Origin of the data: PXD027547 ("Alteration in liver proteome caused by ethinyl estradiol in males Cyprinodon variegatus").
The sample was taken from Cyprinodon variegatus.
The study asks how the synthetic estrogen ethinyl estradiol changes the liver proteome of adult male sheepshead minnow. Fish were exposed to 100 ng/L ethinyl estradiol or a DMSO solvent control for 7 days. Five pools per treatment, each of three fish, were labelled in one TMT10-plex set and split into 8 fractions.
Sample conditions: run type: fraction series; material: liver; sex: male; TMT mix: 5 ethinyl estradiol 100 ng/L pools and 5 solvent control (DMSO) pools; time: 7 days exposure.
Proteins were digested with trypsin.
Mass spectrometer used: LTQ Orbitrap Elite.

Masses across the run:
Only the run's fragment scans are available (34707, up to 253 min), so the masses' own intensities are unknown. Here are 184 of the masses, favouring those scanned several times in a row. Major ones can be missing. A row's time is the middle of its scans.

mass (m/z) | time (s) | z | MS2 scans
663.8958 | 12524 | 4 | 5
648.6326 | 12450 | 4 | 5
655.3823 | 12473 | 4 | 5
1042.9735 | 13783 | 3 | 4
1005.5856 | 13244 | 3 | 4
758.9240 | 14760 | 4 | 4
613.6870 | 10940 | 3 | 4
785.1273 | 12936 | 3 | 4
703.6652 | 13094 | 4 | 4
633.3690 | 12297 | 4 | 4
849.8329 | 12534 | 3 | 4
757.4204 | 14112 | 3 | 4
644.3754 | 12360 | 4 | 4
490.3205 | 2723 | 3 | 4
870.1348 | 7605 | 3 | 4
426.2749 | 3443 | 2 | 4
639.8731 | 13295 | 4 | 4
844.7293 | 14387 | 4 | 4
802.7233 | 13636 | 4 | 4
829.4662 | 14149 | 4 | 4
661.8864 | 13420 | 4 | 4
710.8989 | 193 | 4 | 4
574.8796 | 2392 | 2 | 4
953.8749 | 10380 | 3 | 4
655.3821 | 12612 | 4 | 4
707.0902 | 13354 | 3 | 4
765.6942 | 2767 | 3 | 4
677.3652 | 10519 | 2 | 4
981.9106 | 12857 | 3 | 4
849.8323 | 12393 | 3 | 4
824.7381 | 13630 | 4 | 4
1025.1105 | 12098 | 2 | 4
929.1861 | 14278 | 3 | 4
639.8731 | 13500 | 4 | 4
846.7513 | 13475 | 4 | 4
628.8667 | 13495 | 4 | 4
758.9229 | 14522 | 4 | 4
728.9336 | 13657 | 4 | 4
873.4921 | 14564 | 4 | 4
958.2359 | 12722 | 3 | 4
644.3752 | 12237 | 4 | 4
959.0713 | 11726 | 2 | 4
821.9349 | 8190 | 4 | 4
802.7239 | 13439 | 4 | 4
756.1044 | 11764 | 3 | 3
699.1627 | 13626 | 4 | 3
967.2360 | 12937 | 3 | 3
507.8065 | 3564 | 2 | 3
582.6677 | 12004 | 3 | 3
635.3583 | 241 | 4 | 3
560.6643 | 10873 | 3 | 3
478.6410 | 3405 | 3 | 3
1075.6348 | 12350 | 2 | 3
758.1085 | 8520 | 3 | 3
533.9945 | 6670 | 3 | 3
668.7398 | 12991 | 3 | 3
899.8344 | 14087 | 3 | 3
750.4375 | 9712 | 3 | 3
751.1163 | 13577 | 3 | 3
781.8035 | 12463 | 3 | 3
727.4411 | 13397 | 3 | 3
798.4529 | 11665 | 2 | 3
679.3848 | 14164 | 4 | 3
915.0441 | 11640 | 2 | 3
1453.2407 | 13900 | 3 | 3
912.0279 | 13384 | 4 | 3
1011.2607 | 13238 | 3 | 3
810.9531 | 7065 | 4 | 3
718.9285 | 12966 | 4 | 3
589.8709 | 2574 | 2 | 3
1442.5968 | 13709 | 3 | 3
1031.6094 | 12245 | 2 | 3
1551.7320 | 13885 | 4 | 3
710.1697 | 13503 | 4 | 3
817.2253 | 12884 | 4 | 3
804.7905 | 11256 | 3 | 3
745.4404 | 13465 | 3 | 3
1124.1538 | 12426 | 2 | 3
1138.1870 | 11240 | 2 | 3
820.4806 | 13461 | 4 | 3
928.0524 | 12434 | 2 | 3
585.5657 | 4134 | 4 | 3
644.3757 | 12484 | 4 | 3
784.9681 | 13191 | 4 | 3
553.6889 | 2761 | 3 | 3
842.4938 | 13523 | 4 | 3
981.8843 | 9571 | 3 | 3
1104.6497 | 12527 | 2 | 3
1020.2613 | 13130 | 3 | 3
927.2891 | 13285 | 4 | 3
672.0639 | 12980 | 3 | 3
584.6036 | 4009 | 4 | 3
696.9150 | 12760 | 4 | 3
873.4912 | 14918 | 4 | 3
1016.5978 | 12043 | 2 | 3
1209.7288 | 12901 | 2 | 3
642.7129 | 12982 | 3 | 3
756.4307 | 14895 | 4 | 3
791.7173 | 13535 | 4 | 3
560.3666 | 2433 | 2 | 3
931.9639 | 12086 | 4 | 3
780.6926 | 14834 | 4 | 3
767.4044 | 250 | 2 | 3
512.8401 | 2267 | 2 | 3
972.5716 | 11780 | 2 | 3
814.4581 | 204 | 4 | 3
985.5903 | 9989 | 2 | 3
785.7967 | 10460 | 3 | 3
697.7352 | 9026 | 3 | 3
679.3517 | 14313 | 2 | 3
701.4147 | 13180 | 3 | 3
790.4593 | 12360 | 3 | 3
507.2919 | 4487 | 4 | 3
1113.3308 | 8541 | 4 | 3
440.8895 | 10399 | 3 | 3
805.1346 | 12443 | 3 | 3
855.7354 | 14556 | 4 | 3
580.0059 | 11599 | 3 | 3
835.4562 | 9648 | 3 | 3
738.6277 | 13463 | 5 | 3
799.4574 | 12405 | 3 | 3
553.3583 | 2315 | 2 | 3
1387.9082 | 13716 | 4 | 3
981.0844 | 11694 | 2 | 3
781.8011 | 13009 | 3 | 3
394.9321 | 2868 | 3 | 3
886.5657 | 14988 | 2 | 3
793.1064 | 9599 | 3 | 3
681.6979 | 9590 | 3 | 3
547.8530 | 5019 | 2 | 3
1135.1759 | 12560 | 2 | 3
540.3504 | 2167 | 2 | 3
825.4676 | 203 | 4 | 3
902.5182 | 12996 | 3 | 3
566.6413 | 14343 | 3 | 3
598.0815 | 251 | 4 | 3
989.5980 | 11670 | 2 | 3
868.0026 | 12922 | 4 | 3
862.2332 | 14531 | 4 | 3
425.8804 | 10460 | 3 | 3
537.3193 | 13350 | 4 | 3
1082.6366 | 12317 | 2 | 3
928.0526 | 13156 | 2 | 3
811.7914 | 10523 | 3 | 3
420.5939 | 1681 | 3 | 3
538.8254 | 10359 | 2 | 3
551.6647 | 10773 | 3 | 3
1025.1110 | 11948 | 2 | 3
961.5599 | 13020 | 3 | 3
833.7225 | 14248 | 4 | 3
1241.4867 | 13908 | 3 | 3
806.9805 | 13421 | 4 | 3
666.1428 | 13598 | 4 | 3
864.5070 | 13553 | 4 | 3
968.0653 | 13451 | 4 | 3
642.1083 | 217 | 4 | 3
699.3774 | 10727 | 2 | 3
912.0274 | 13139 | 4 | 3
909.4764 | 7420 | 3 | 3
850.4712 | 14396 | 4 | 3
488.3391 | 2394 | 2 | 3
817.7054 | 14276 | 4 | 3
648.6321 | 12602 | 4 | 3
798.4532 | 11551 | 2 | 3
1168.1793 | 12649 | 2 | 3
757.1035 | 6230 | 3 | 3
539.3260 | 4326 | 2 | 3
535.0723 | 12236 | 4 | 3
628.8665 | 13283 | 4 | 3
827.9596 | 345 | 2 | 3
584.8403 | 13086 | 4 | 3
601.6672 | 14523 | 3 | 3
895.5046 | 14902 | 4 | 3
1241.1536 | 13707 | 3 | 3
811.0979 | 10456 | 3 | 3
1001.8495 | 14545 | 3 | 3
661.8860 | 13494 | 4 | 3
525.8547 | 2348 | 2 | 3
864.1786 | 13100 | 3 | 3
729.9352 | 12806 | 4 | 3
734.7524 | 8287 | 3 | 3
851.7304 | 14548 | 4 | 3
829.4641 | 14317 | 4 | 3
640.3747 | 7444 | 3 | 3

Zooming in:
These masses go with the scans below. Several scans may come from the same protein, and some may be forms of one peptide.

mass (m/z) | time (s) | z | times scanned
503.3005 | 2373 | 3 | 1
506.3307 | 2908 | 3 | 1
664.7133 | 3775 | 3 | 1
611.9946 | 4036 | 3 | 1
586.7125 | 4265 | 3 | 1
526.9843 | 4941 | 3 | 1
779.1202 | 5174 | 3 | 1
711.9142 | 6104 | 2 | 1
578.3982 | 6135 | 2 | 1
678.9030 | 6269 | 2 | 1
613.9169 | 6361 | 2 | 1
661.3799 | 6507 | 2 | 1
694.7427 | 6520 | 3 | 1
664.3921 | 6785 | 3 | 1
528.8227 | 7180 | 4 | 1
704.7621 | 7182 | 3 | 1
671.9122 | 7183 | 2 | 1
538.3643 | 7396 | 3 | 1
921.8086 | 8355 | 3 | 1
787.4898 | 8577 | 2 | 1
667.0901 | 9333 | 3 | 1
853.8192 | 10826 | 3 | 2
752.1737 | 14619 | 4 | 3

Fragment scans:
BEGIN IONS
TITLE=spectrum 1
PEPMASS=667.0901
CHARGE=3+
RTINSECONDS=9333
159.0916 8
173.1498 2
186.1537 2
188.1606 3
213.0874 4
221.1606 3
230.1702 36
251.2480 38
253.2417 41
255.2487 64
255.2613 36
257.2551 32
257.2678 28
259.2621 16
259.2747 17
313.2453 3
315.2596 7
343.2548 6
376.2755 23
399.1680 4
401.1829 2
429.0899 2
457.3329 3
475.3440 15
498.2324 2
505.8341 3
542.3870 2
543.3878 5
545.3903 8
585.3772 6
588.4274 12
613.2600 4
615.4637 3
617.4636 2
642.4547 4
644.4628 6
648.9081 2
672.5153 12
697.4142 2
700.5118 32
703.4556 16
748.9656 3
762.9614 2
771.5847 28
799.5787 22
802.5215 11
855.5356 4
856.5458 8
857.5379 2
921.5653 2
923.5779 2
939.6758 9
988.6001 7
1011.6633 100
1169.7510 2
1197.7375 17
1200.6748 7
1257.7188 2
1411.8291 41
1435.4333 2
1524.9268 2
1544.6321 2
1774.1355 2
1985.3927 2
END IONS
Proposed peptides:
#1 [+229.1629]-LK[+229.1629]VPDWVDLVK[+229.1629] (confidence 99%)
Source protein: Small ribosomal subunit protein eS19 (A0A3Q2EAQ2)
Labelled peaks:
376.28 y1+ +K[+229.1629]
475.34 y2+ +V
588.43 y3+ +L
703.46 y4+ +D
802.52 y5+ +V
988.60 y6+ +W
1200.67 y8+ +PD
343.25 b1+ +[+229.1629]-L
700.51 b2+ +K[+229.1629]
799.58 b3+ +V
1011.66 b5+ +PD
1197.74 b6+ +W
648.91 b7++ +V
1411.83 b8+ +D
1524.93 b9+ +L
762.96 b9++
457.33 y2-H2O+
697.41 b8-H2O++
315.26 a1+
672.52 a2+
771.58 a3+
1169.75 a6+
213.09 PD internal
399.17 PDW internal
401.18 DWV internal
498.23 VPDW internal
613.26 PDWVD internal
159.09 imm(W)
230.17 whole tag

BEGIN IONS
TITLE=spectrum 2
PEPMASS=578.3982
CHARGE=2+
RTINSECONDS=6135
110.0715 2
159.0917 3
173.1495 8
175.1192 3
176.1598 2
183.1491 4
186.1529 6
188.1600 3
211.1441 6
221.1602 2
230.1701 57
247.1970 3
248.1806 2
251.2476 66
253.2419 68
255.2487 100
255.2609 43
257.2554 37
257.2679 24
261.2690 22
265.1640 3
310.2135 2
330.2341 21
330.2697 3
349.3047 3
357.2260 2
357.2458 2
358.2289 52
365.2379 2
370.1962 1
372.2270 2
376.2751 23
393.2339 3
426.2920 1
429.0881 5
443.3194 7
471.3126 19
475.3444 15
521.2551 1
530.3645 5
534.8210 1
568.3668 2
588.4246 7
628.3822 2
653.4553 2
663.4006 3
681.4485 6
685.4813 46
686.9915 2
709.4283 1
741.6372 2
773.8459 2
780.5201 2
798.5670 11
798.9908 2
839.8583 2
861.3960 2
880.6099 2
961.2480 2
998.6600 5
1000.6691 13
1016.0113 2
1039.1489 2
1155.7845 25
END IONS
Proposed peptides:
#1 [+229.1629]-LAGPLVK[+229.1629] (confidence 45%)
Source protein: Glycerol-3-phosphate phosphatase (A0A3Q2DFU8), if the peptide is right
Labelled peaks:
376.28 y1+ +K[+229.1629]
475.34 y2+ +V
588.42 y3+ +L
685.48 y4+ +P
471.31 b3+ +[+229.1629]-LAG
568.37 b4+ +P
681.45 b5+ +L
780.52 b6+ +V
443.32 a3+
653.46 a5+
1155.78 parent+
230.17 whole tag

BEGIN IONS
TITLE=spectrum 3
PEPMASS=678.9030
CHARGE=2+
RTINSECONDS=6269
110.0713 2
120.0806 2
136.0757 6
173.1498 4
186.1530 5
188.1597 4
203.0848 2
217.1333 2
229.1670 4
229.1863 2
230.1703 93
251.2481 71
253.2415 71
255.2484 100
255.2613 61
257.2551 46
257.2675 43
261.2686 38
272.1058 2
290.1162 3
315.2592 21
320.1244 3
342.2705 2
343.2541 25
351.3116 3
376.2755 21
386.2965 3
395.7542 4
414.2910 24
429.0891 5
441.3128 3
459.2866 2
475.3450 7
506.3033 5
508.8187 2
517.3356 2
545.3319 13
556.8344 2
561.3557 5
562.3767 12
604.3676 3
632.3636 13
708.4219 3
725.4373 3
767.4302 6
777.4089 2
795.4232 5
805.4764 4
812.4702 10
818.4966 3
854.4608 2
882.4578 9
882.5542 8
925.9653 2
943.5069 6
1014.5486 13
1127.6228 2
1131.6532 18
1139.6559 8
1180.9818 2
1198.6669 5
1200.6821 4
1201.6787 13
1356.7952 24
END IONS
Proposed peptides:
#1 [+229.1629]-IAMSYSVK[+229.1629] (confidence 99%)
Source protein: Transmembrane 9 superfamily member (A0A3Q2CEX6)
Labelled peaks:
376.28 y1+ +K[+229.1629]
475.35 y2+ +V
562.38 y3+ +S
725.44 y4+ +Y
812.47 y5+ +S
943.51 y6+ +M
1014.55 y7+ +A
343.25 b1+ +[+229.1629]-I
414.29 b2+ +A
545.33 b3+ +M
632.36 b4+ +S
795.42 b5+ +Y
882.46 b6+ +S
777.41 b5-H2O+
315.26 a1+
386.30 a2+
517.34 a3+
604.37 a4+
767.43 a5+
854.46 a6+
1356.80 parent+
272.11 AMS-H2O internal
290.12 AMS internal
136.08 imm(Y)
230.17 whole tag

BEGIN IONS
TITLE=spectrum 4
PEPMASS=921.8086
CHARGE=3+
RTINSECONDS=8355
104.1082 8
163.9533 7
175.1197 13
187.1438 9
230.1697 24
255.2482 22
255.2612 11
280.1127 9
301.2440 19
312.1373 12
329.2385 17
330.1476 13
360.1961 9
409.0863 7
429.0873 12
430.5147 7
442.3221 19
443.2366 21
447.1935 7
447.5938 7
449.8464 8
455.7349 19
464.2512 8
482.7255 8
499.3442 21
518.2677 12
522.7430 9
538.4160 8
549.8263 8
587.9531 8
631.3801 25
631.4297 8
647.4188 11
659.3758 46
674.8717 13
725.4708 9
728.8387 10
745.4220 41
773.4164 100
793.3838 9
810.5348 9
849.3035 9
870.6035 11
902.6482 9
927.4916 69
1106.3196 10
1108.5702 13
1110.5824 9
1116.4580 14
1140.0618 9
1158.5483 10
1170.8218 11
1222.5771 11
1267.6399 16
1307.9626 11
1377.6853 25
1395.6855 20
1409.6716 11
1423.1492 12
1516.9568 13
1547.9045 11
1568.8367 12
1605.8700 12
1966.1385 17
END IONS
Proposed peptides:
#1 [+229.1629]-VLGC[+57.0215]NPGPMTLQGTNTYLVGTGQR (confidence 90%)
Source protein: Endoribonuclease LACTB2 (A0A3Q2DAD5)
Labelled peaks:
175.12 y1+ +R
360.20 y3+ +GQ
518.27 y5+ +GT
1108.57 y10+
329.24 b1+ +[+229.1629]-V
442.32 b2+ +L
499.34 b3+ +G
659.38 b4+ +C[+57.0215]
773.42 b5+ +N
927.49 b7+ +PG
443.24 y4-H2O+
1377.69 y13-NH3+
301.24 a1+
631.38 a4+
745.42 a5+
312.14 PMT-H2O internal
330.15 PMT internal
230.17 whole tag

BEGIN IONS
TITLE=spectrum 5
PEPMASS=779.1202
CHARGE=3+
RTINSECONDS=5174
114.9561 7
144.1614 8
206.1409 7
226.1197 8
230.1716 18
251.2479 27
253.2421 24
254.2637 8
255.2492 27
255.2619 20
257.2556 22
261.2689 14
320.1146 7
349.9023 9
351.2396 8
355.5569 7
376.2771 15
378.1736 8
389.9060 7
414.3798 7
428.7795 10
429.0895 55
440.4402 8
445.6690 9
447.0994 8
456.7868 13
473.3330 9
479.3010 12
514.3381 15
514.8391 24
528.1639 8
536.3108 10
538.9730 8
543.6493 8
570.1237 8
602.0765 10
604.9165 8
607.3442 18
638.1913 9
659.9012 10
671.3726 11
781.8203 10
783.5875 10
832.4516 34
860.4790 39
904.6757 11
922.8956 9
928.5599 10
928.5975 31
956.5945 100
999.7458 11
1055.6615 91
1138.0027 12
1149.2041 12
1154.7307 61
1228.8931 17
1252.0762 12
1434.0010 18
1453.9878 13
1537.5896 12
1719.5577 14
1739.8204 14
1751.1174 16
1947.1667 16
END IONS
Proposed peptides:
#1 [+229.1629]-K[+229.1629]NPGTVVYVSPQAC[+57.0215]K[+229.1629] (confidence 99%)
Source protein: Large ribosomal subunit protein mL43 (A0A3Q2DWN2)
Labelled peaks:
376.28 y1+ +K[+229.1629]
536.31 y2+ +C[+57.0215]
607.34 y3+ +A
832.45 y5+ +PQ
351.24 b2++ +[+229.1629]-K[+229.1629]N
956.59 b5+ +PGT
1055.66 b6+ +V
1154.73 b7+ +V
928.60 a5+
230.17 whole tag

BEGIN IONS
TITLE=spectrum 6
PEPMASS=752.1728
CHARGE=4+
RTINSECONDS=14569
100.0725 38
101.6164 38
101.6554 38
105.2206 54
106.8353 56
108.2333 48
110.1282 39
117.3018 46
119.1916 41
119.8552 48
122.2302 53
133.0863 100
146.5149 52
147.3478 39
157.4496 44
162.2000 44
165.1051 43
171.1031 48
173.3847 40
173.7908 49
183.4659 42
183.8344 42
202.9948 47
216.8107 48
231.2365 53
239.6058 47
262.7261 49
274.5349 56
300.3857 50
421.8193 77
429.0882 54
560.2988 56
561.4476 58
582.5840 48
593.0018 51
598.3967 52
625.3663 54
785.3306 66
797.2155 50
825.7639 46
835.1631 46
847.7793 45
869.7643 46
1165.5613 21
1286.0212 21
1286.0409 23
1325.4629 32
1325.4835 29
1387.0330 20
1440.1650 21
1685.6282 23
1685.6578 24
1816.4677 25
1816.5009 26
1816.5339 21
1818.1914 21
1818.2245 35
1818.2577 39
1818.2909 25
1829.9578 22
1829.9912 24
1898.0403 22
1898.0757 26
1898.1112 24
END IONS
Proposed peptides: not identified

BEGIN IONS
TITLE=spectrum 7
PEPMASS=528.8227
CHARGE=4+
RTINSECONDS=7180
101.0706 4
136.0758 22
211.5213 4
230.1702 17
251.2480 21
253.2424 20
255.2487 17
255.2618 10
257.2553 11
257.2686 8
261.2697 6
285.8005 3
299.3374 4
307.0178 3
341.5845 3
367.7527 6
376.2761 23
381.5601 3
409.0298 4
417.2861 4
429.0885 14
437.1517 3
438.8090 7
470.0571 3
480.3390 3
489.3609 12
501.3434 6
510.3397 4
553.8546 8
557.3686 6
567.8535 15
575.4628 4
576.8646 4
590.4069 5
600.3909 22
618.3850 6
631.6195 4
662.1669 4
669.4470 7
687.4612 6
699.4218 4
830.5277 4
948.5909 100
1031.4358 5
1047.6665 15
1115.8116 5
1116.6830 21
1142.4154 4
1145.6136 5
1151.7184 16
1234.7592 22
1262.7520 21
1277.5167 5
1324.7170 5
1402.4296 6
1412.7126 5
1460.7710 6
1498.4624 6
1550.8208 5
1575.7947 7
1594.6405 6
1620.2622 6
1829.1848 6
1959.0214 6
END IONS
Proposed peptides:
#1 [+229.1629]-FK[+229.1629]VDVSQYPTIK[+229.1629] (confidence 99%)
Source protein: Maleylacetoacetate isomerase (A0A3Q2EJS9)
Labelled peaks:
376.28 y1+ +K[+229.1629]
489.36 y2+ +I
590.41 y3+ +T
687.46 y4+ +P
367.75 b2++ +[+229.1629]-FK[+229.1629]
417.29 b3++ +V
948.59 b4+ +D
1047.67 b5+ +V
567.85 b6++ +S
1262.75 b7+ +Q
669.45 y4-H2O+
1116.68 b6-H2O+
1234.76 a7+
101.07 imm(Q)
136.08 imm(Y)
230.17 whole tag

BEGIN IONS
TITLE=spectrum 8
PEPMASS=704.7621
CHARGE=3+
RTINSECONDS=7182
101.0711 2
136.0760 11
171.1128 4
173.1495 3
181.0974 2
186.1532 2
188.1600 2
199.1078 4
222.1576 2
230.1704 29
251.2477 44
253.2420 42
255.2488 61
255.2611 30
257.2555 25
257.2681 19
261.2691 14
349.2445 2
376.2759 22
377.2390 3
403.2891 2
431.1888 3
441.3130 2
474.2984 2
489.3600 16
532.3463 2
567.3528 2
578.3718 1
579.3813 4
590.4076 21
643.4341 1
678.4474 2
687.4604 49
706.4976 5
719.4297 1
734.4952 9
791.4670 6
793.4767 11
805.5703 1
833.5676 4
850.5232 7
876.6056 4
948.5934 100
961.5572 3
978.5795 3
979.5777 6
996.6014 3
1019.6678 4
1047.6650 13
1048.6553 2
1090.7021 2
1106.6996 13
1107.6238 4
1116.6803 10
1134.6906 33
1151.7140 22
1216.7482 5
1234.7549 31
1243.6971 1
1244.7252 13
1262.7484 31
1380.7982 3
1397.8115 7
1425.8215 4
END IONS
The same neutral mass as scan 7, at another charge and at about the same time. Shared peaks include scan 7's b4+, b5+, b7+, y1+, y2+, y3+ and y4+.
Proposed peptides:
#1 [+229.1629]-FK[+229.1629]VDVSQYPTIK[+229.1629] (confidence 99%)
Source protein: Maleylacetoacetate isomerase (A0A3Q2EJS9)
Labelled peaks:
376.28 y1+ +K[+229.1629]
489.36 y2+ +I
590.41 y3+ +T
687.46 y4+ +P
850.52 y5+ +Y
978.58 y6+ +Q
377.24 b1+ +[+229.1629]-F
734.50 b2+ +K[+229.1629]
833.57 b3+ +V
948.59 b4+ +D
1047.67 b5+ +V
1134.69 b6+ +S
1262.75 b7+ +Q
1425.82 b8+ +Y
961.56 y6-NH3+
1116.68 b6-H2O+
349.24 a1+
706.50 a2+
805.57 a3+
1019.67 a5+
1106.70 a6+
1234.75 a7+
1397.81 a8+
171.11 PT-CO internal
181.10 PT-H2O internal
199.11 PT internal
101.07 imm(Q)
136.08 imm(Y)
230.17 whole tag

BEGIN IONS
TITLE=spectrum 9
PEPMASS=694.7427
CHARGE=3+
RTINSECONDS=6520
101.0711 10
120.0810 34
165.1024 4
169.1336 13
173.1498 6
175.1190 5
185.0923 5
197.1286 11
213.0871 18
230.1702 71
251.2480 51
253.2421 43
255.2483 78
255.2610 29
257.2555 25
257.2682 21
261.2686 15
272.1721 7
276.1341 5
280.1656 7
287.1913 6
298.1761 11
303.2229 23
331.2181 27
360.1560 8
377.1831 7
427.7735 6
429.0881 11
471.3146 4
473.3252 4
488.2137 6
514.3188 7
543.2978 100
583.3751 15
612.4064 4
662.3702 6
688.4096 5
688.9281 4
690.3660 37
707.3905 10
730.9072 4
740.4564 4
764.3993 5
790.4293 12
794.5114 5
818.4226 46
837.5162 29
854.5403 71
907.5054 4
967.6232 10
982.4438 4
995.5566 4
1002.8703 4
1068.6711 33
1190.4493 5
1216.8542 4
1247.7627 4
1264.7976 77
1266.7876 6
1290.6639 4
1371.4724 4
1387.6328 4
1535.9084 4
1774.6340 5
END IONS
Proposed peptides:
#1 [+229.1629]-TPDFQPVTLPQK[+229.1629]PR (confidence 99%)
Source protein: Drebrin-like protein A (A0A3Q2EJ72)
Labelled peaks:
175.12 y1+ +R
272.17 y2+ +P
854.54 y5+ +PQK[+229.1629]
427.77 y5++
967.62 y6+ +L
1068.67 y7+ +T
1264.80 y9+ +PV
331.22 b1+ +[+229.1629]-T
543.30 b3+ +PD
690.37 b4+ +F
818.42 b5+ +Q
612.41 y3-NH3+
740.46 y4-NH3+
837.52 y5-NH3+
1247.76 y9-NH3+
688.41 y10-NH3++
303.22 a1+
662.37 a4+
790.43 a5+
169.13 PV-CO internal
185.09 PD-CO internal
197.13 PV internal
213.09 PD internal
276.13 FQ internal
280.17 PVT-H2O internal
298.18 PVT internal
360.16 PDF internal
488.21 PDFQ internal
583.38 PQK[+229.1629] internal
101.07 imm(Q)
120.08 imm(F)
230.17 whole tag

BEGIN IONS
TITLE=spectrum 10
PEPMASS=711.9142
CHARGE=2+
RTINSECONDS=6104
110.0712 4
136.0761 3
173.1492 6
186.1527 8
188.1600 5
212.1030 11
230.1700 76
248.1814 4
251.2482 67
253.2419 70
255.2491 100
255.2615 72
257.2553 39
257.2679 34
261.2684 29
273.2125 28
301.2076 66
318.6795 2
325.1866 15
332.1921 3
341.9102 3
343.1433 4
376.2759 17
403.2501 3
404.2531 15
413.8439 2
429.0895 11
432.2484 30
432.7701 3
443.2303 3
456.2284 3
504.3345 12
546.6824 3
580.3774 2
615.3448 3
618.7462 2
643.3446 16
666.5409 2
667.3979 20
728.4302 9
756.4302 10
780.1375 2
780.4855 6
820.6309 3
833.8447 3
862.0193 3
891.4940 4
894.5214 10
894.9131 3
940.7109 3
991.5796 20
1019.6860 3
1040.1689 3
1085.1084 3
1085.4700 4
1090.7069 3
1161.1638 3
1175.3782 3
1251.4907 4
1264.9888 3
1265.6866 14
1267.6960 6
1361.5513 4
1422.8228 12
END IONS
Proposed peptides:
#1 [+229.1629]-AMPNLYQK[+229.1629] (confidence 99%)
Source protein: Stress-induced-phosphoprotein 1 (A0A3Q2DAR3)
Labelled peaks:
376.28 y1+ +K[+229.1629]
504.33 y2+ +Q
667.40 y3+ +Y
780.49 y4+ +L
894.52 y5+ +N
991.58 y6+ +P
301.21 b1+ +[+229.1629]-A
432.25 b2+ +M
643.34 b4+ +PN
756.43 b5+ +L
273.21 a1+
404.25 a2+
615.34 a4+
728.43 a5+
1422.82 parent+
325.19 PNL internal
343.14 MPN internal
456.23 MPNL internal
136.08 imm(Y)
230.17 whole tag

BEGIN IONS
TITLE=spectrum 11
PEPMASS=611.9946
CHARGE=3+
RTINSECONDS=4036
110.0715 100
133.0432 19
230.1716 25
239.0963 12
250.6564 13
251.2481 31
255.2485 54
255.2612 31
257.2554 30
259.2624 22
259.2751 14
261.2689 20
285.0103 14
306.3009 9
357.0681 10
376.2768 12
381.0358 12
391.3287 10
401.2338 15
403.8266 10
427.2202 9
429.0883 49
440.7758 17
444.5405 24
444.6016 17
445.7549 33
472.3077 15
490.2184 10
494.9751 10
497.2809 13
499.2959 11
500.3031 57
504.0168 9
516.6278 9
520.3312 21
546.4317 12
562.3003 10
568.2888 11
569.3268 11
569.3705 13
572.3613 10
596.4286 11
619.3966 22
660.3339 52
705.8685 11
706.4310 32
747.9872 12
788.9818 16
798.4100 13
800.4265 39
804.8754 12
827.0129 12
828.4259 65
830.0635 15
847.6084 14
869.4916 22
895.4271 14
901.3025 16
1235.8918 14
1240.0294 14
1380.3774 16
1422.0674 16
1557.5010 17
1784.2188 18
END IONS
Proposed peptides:
#1 [+229.1629]-NGVC[+57.0215]PAHYSVGSK[+229.1629] (confidence 99%)
Source protein: Small ribosomal subunit protein eS19 (A0A3Q2EAQ2)
Labelled peaks:
376.28 y1+ +K[+229.1629]
520.33 y3+ +GS
619.40 y4+ +V
706.43 y5+ +S
869.49 y6+ +Y
401.23 b2+ +[+229.1629]-NG
500.30 b3+ +V
660.33 b4+ +C[+57.0215]
828.43 b6+ +PA
472.31 a3+
800.43 a6+
110.07 imm(H)
133.04 imm(C(cam))
230.17 whole tag

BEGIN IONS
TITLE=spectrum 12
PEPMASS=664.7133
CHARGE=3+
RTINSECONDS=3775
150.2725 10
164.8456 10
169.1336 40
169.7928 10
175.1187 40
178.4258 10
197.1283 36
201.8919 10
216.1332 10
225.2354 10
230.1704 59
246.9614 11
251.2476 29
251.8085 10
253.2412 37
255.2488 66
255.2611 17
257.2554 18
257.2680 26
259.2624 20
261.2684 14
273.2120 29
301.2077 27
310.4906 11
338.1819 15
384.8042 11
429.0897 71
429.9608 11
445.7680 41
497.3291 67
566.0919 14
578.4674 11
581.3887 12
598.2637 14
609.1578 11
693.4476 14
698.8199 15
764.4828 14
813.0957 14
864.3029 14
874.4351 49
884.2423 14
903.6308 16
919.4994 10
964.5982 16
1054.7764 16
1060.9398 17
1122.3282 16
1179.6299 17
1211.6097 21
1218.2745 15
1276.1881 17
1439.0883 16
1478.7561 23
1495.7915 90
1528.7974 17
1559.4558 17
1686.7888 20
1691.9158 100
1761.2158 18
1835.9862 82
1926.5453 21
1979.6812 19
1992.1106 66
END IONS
Proposed peptides:
#1 [+229.1629]-APVPVAPTRPSNSTAAAR (confidence 90%)
Source protein: Polymerase (DNA-directed), delta interacting protein 3 (A0A3Q2CDY2)
Labelled peaks:
175.12 y1+ +R
874.44 y9+
1495.79 y15+
1691.92 y17+ +PV
301.21 b1+ +[+229.1629]-A
497.33 b3+ +PV
693.45 b5+ +PV
764.48 b6+ +A
1211.61 y12-NH3+
1478.76 y15-NH3+
273.21 a1+
1992.11 parent+
230.17 whole tag

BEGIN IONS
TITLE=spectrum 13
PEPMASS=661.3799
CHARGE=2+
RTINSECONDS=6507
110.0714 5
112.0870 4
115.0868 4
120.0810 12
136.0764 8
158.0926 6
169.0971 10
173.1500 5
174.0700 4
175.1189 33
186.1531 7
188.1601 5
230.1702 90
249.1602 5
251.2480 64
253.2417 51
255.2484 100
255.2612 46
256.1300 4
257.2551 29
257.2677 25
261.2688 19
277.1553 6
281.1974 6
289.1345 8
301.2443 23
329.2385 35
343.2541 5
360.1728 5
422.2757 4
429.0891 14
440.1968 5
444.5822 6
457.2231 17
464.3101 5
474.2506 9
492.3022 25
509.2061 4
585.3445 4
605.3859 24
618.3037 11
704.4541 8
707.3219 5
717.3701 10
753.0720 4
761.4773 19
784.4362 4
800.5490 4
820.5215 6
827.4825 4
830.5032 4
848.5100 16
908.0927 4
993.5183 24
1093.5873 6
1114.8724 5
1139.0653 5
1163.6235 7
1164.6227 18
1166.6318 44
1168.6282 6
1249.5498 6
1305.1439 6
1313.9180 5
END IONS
Proposed peptides:
#1 [+229.1629]-VYLVGSPAMR (confidence 99%)
Source protein: Glycerol-3-phosphate phosphatase (A0A3Q2DFU8)
Labelled peaks:
175.12 y1+ +R
474.25 y4+ +PAM
618.30 y6+ +GS
717.37 y7+ +V
993.52 y9+ +YL
329.24 b1+ +[+229.1629]-V
492.30 b2+ +Y
605.39 b3+ +L
704.45 b4+ +V
761.48 b5+ +G
848.51 b6+ +S
158.09 y1-NH3+
289.13 y2-NH3+
360.17 y3-NH3+
457.22 y4-NH3+
830.50 b6-H2O+
301.24 a1+
464.31 a2+
256.13 SPA internal
112.09 imm(R-NH3)
136.08 imm(Y)
230.17 whole tag

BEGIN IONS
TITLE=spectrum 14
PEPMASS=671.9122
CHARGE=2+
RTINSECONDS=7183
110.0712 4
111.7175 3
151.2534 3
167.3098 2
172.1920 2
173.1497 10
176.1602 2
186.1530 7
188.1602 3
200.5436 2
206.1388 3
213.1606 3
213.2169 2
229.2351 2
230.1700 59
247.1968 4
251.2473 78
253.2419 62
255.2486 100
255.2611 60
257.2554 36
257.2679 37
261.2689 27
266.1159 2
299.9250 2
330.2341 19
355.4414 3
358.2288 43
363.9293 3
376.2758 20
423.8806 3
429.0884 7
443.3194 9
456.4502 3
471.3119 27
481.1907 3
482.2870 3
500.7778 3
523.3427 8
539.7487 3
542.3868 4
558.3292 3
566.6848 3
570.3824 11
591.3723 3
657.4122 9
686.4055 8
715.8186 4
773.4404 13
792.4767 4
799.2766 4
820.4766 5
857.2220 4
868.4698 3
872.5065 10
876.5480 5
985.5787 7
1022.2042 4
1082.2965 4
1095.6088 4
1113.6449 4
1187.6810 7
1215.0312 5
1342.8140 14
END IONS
Proposed peptides:
#1 [+229.1629]-QLVSYFK[+229.1629] (confidence 99%)
Source protein: Copine-3 (A0A3Q2CA92)
Labelled peaks:
376.28 y1+ +K[+229.1629]
523.34 y2+ +F
686.41 y3+ +Y
773.44 y4+ +S
872.51 y5+ +V
358.23 b1+ +[+229.1629]-Q
471.31 b2+ +L
570.38 b3+ +V
657.41 b4+ +S
820.48 b5+ +Y
330.23 a1+
443.32 a2+
542.39 a3+
792.48 a5+
1342.81 parent+
230.17 whole tag

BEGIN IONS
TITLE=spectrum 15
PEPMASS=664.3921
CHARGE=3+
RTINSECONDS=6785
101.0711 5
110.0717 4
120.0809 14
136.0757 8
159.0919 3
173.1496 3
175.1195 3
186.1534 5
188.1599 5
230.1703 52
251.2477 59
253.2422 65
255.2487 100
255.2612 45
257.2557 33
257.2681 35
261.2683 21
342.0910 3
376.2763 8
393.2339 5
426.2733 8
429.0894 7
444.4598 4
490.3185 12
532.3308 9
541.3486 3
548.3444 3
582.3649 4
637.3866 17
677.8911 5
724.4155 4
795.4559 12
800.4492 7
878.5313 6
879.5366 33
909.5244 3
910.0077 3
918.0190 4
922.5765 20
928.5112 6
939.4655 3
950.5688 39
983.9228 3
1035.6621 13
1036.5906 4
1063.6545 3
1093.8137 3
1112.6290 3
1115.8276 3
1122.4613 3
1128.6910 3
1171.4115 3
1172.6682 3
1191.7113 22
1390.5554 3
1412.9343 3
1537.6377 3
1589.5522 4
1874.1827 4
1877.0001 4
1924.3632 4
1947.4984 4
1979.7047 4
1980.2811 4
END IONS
Proposed peptides:
#1 [+229.1629]-YK[+229.1629]EAIQYFNK[+229.1629] (confidence 99%)
Source protein: Stress-induced-phosphoprotein 1 (A0A3Q2DAR3)
Labelled peaks:
376.28 y1+ +K[+229.1629]
490.32 y2+ +N
637.39 y3+ +F
800.45 y4+ +Y
928.51 y5+ +Q
1112.63 y7+ +AI
393.23 b1+ +[+229.1629]-Y
879.54 b3+ +K[+229.1629]E
950.57 b4+ +A
1063.65 b5+ +I
532.33 b5++
1191.71 b6+ +Q
677.89 b7++ +Y
922.58 a4+
1035.66 a5+
101.07 imm(Q)
120.08 imm(F)
136.08 imm(Y)
230.17 whole tag

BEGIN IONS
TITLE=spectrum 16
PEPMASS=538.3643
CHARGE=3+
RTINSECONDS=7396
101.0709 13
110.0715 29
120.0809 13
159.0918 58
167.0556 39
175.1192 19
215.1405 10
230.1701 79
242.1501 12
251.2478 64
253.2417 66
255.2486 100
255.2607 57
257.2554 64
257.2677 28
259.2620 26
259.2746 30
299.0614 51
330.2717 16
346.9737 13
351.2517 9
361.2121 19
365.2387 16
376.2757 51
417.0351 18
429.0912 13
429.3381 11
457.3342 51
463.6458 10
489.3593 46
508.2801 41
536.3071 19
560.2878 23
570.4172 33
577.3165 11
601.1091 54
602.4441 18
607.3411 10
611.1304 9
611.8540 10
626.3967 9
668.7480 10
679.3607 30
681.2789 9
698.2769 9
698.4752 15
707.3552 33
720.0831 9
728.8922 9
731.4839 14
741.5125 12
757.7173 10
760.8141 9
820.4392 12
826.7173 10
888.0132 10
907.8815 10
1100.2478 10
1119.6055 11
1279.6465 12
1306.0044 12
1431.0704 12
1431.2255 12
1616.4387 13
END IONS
Proposed peptides:
#1 K[+229.1629]VLQALELLK[+229.1629] (confidence 95%)
Source protein: Small ribosomal subunit protein eS19 (A0A3Q2EAQ2)
Labelled peaks:
376.28 y1+ +K[+229.1629]
489.36 y2+ +L
602.44 y3+ +L
731.48 y4+ +E
457.33 b2+ +K[+229.1629]V
570.42 b3+ +L
698.48 b4+ +Q
330.27 a1+
429.34 a2+
101.07 imm(Q)
230.17 whole tag

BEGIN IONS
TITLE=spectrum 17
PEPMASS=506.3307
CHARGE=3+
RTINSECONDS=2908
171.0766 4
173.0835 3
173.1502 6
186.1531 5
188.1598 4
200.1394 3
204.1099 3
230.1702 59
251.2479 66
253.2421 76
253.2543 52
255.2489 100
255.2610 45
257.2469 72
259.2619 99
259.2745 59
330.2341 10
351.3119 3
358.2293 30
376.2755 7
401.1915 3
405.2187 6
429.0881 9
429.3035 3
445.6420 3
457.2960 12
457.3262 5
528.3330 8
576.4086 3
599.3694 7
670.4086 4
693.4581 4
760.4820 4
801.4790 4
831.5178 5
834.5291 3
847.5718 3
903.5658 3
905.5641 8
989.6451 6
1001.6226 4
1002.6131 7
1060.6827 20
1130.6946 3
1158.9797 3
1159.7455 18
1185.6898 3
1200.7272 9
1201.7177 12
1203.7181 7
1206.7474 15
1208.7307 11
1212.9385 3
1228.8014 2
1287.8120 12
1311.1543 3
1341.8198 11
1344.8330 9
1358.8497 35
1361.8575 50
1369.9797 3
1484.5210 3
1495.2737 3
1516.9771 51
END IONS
Proposed peptides:
#1 [+229.1629]-QVAAANK[+229.1629]K[+229.1629] (confidence 85%)
Source protein: Small ribosomal subunit protein eS19 (A0A3Q2EAQ2)
Labelled peaks:
376.28 y1+ +K[+229.1629]
847.57 y3+ +NK[+229.1629]
989.65 y5+ +AA
1060.68 y6+ +A
1159.75 y7+ +V
358.23 b1+ +[+229.1629]-Q
457.30 b2+ +V
528.33 b3+ +A
599.37 b4+ +A
670.41 b5+ +A
330.23 a1+
429.30 a2+
1516.98 parent+
230.17 whole tag

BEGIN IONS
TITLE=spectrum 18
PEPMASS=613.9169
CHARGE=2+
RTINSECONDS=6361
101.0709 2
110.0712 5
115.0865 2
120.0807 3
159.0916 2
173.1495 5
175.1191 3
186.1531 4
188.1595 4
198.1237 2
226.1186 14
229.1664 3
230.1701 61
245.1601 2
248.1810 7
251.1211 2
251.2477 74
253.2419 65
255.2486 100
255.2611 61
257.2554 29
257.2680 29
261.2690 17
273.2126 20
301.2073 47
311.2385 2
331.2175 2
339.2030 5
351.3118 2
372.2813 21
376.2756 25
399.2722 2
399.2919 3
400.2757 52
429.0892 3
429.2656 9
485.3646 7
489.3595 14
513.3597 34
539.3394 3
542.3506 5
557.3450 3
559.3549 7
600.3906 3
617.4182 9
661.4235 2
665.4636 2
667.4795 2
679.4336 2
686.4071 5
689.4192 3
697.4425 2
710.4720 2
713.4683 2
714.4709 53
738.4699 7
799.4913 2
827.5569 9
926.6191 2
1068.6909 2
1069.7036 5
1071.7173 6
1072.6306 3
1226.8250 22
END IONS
Proposed peptides:
#1 [+229.1629]-AVLPQIK[+229.1629] (confidence 95%)
Source protein: Copine-3 (A0A3Q2CA92)
Labelled peaks:
376.28 y1+ +K[+229.1629]
489.36 y2+ +I
617.42 y3+ +Q
714.47 y4+ +P
827.56 y5+ +L
926.62 y6+ +V
301.21 b1+ +[+229.1629]-A
400.28 b2+ +V
513.36 b3+ +L
738.47 b5+ +PQ
600.39 y3-NH3+
697.44 y4-NH3+
273.21 a1+
372.28 a2+
485.36 a3+
710.47 a5+
1226.83 parent+
339.20 LPQ internal
101.07 imm(Q)
230.17 whole tag

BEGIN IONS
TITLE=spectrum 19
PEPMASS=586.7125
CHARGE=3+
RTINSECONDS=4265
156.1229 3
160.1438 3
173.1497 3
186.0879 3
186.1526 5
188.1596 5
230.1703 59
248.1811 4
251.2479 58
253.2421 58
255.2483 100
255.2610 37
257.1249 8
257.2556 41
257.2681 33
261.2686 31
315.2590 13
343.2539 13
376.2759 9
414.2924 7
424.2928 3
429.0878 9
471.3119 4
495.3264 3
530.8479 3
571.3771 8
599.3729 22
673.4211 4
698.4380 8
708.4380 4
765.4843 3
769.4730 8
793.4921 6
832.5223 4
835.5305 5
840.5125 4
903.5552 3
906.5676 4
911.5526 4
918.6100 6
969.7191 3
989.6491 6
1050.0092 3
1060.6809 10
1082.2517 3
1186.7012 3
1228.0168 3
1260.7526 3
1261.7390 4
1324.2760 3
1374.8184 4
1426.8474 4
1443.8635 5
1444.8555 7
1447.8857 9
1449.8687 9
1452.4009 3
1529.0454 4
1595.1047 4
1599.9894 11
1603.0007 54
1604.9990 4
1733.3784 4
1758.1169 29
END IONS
Against scan 17, the neutral mass is about 241.15 Da heavier. Recurring here: that scan's y1+, y5+ and y6+. Moved by the same mass: scan 17's b1+ to 599.37 (b4+ here), b2+ to 698.44 (b5+ here), b3+ to 769.47 (b6+ here), b4+ to 840.51 (b7+ here), b5+ to 911.55 (b8+ here).
Proposed peptides:
#1 [+229.1629]-IAGQVAAANK[+229.1629]K[+229.1629] (confidence 99%)
Source protein: Small ribosomal subunit protein eS19 (A0A3Q2EAQ2)
Labelled peaks:
376.28 y1+ +K[+229.1629]
424.29 y3++ +NK[+229.1629]
918.61 y4+ +A
989.65 y5+ +A
495.33 y5++
1060.68 y6+ +A
530.85 y6++
708.44 y10++
343.25 b1+ +[+229.1629]-I
414.29 b2+ +A
471.31 b3+ +G
599.37 b4+ +Q
698.44 b5+ +V
769.47 b6+ +A
840.51 b7+ +A
911.55 b8+ +A
315.26 a1+
571.38 a4+
1758.12 parent+
230.17 whole tag

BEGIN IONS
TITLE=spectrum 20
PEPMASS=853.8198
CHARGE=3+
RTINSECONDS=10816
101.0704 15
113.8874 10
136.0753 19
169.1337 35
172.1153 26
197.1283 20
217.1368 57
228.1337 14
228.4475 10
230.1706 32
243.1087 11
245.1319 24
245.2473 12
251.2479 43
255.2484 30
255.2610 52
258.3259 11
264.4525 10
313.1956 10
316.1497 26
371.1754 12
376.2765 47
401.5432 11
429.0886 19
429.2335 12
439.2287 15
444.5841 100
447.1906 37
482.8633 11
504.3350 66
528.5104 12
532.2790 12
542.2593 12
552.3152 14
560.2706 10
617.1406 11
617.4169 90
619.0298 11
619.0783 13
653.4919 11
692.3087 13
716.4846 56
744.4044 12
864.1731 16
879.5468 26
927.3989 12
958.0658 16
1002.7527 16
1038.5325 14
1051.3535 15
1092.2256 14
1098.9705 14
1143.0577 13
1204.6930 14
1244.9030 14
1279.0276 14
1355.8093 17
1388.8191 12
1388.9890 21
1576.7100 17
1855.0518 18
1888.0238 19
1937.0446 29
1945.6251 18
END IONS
Proposed peptides:
#1 MISDLIASGIQPVQNLYVLQK[+229.1629] (confidence 90%)
Source protein: Maleylacetoacetate isomerase (A0A3Q2EJS9)
Labelled peaks:
376.28 y1+ +K[+229.1629]
504.34 y2+ +Q
617.42 y3+ +L
716.48 y4+ +V
879.55 y5+ +Y
245.13 b2+ +MI
447.19 b4+ +SD
560.27 b5+ +L
744.40 b7+ +IA
542.26 b5-H2O+
217.14 a2+
532.28 a5+
316.15 ISD internal
429.23 ISDL internal
439.23 PVQN internal
552.32 PVQNL internal
101.07 imm(Q)
136.08 imm(Y)
230.17 whole tag

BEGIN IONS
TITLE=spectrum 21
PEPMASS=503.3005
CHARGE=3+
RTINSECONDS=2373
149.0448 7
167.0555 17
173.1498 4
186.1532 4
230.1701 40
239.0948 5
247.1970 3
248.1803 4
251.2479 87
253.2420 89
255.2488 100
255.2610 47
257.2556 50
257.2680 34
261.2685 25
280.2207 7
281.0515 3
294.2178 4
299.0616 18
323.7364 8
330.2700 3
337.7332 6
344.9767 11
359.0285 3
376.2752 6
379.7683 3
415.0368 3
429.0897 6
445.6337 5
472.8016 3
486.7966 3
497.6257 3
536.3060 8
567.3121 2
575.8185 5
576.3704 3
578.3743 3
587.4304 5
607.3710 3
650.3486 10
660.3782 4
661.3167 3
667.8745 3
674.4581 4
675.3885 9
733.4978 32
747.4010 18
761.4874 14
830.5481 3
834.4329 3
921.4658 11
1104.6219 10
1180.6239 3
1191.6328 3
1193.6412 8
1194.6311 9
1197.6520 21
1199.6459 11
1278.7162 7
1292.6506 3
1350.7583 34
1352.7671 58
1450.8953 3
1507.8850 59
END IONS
Proposed peptides:
#1 [+229.1629]-K[+229.1629]SSPNC[+57.0215]K[+229.1629] (confidence 90%)
Source protein: Arrestin, beta 2b (A0A3Q2DZC2)
Labelled peaks:
376.28 y1+ +K[+229.1629]
536.31 y2+ +C[+57.0215]
650.35 y3+ +N
747.40 y4+ +P
834.43 y5+ +S
921.47 y6+ +S
587.43 b1+ +[+229.1629]-K[+229.1629]
294.22 b1++
674.46 b2+ +S
337.73 b2++
761.49 b3+ +S
486.80 b5++ +PN
733.50 a3+
497.63 parent-NH3+++
1507.89 parent+
230.17 whole tag

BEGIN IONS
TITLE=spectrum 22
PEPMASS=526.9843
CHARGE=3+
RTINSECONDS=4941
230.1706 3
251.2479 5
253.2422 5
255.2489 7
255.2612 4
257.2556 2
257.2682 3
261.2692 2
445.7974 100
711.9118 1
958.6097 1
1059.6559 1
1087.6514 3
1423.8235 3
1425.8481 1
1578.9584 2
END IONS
Proposed peptides:
#1 [+229.1629]-K[+229.1629]ATAQEFLGR (confidence 60%)
Source protein: Stress-induced-phosphoprotein 1 (A0A3Q2DAR3), if the peptide is right
Labelled peaks:
958.61 b5+
1087.65 b6+ +E
1059.66 a6+
230.17 whole tag

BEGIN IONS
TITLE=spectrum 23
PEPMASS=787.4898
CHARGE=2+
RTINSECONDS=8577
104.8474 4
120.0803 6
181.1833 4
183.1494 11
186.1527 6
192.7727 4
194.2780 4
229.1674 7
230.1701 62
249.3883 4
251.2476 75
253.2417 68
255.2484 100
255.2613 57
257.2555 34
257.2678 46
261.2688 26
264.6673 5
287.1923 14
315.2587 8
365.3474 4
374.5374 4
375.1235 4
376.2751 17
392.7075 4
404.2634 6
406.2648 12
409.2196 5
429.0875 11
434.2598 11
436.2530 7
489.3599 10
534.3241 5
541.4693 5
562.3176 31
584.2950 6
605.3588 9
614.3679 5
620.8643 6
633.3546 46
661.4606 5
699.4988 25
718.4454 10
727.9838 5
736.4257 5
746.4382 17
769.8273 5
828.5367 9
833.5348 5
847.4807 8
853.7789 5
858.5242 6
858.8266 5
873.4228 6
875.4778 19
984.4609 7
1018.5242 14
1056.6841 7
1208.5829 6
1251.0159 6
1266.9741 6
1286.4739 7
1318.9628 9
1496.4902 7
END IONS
Proposed peptides:
#1 [+229.1629]-GFQALEPILK[+229.1629] (confidence 99%)
Source protein: Maleylacetoacetate isomerase (A0A3Q2EJS9)
Labelled peaks:
376.28 y1+ +K[+229.1629]
489.36 y2+ +L
699.50 y4+ +PI
828.54 y5+ +E
287.19 b1+ +[+229.1629]-G
434.26 b2+ +F
562.32 b3+ +Q
633.35 b4+ +A
746.44 b5+ +L
875.48 b6+ +E
406.26 a2+
534.32 a3+
605.36 a4+
718.45 a5+
847.48 a6+
120.08 imm(F)
230.17 whole tag

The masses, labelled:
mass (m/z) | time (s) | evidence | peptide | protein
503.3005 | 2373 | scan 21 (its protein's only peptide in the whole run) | [+229.1629]-K[+229.1629]SSPNC[+57.0215]K[+229.1629] | Arrestin, beta 2b (A0A3Q2DZC2) (rests on one peptide)
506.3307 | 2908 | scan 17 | [+229.1629]-QVAAANK[+229.1629]K[+229.1629] | Small ribosomal subunit protein eS19 (A0A3Q2EAQ2)
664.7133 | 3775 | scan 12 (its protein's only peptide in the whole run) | [+229.1629]-APVPVAPTRPSNSTAAAR | Polymerase (DNA-directed), delta interacting protein 3 (A0A3Q2CDY2) (rests on one peptide)
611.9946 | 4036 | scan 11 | [+229.1629]-NGVC[+57.0215]PAHYSVGSK[+229.1629] | Small ribosomal subunit protein eS19 (A0A3Q2EAQ2)
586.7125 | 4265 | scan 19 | [+229.1629]-IAGQVAAANK[+229.1629]K[+229.1629] | Small ribosomal subunit protein eS19 (A0A3Q2EAQ2)
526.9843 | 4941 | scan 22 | [+229.1629]-K[+229.1629]ATAQEFLGR (uncertain) | Stress-induced-phosphoprotein 1 (A0A3Q2DAR3), if the peptide is right
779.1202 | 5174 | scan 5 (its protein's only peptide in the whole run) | [+229.1629]-K[+229.1629]NPGTVVYVSPQAC[+57.0215]K[+229.1629] | Large ribosomal subunit protein mL43 (A0A3Q2DWN2) (rests on one peptide)
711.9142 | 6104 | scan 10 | [+229.1629]-AMPNLYQK[+229.1629] | Stress-induced-phosphoprotein 1 (A0A3Q2DAR3)
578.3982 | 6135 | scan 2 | [+229.1629]-LAGPLVK[+229.1629] (only a guess) | Glycerol-3-phosphate phosphatase (A0A3Q2DFU8), if the peptide is right
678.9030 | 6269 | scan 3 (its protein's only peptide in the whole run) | [+229.1629]-IAMSYSVK[+229.1629] | Transmembrane 9 superfamily member (A0A3Q2CEX6) (rests on one peptide)
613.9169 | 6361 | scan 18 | [+229.1629]-AVLPQIK[+229.1629] | Copine-3 (A0A3Q2CA92)
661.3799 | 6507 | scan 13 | [+229.1629]-VYLVGSPAMR | Glycerol-3-phosphate phosphatase (A0A3Q2DFU8)
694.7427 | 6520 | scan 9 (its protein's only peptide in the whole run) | [+229.1629]-TPDFQPVTLPQK[+229.1629]PR | Drebrin-like protein A (A0A3Q2EJ72) (rests on one peptide)
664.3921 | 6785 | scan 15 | [+229.1629]-YK[+229.1629]EAIQYFNK[+229.1629] | Stress-induced-phosphoprotein 1 (A0A3Q2DAR3)
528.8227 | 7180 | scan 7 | [+229.1629]-FK[+229.1629]VDVSQYPTIK[+229.1629] | Maleylacetoacetate isomerase (A0A3Q2EJS9)
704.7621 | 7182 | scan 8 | [+229.1629]-FK[+229.1629]VDVSQYPTIK[+229.1629] | Maleylacetoacetate isomerase (A0A3Q2EJS9)
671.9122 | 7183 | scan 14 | [+229.1629]-QLVSYFK[+229.1629] | Copine-3 (A0A3Q2CA92)
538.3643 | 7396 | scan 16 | K[+229.1629]VLQALELLK[+229.1629] | Small ribosomal subunit protein eS19 (A0A3Q2EAQ2)
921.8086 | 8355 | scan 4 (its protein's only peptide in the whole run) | [+229.1629]-VLGC[+57.0215]NPGPMTLQGTNTYLVGTGQR | Endoribonuclease LACTB2 (A0A3Q2DAD5) (rests on one peptide)
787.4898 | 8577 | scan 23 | [+229.1629]-GFQALEPILK[+229.1629] | Maleylacetoacetate isomerase (A0A3Q2EJS9)
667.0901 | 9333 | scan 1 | [+229.1629]-LK[+229.1629]VPDWVDLVK[+229.1629] | Small ribosomal subunit protein eS19 (A0A3Q2EAQ2)
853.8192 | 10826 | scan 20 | MISDLIASGIQPVQNLYVLQK[+229.1629] | Maleylacetoacetate isomerase (A0A3Q2EJS9)
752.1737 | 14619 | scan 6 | not assigned | -

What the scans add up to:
- Scans 1, 11, 16, 17 and 19: 5 peptides of Small ribosomal subunit protein eS19 (A0A3Q2EAQ2). These scans cover residues 28-38, 85-97, 102-111 and 134-144 of its 146 residues.
- Scans 7, 8, 20 and 23: 3 peptides of Maleylacetoacetate isomerase (A0A3Q2EJS9). These scans cover residues 102-122, 138-147 and 176-187 of its 216 residues.
- Scans 10 and 15: 2 peptides of Stress-induced-phosphoprotein 1 (A0A3Q2DAR3). These scans cover residues 129-136 and 316-325 of its 543 residues. Scan 22 may belong here too.
- Scans 14 and 18: 2 peptides of Copine-3 (A0A3Q2CA92). These scans cover residues 383-389 and 542-548 of its 563 residues.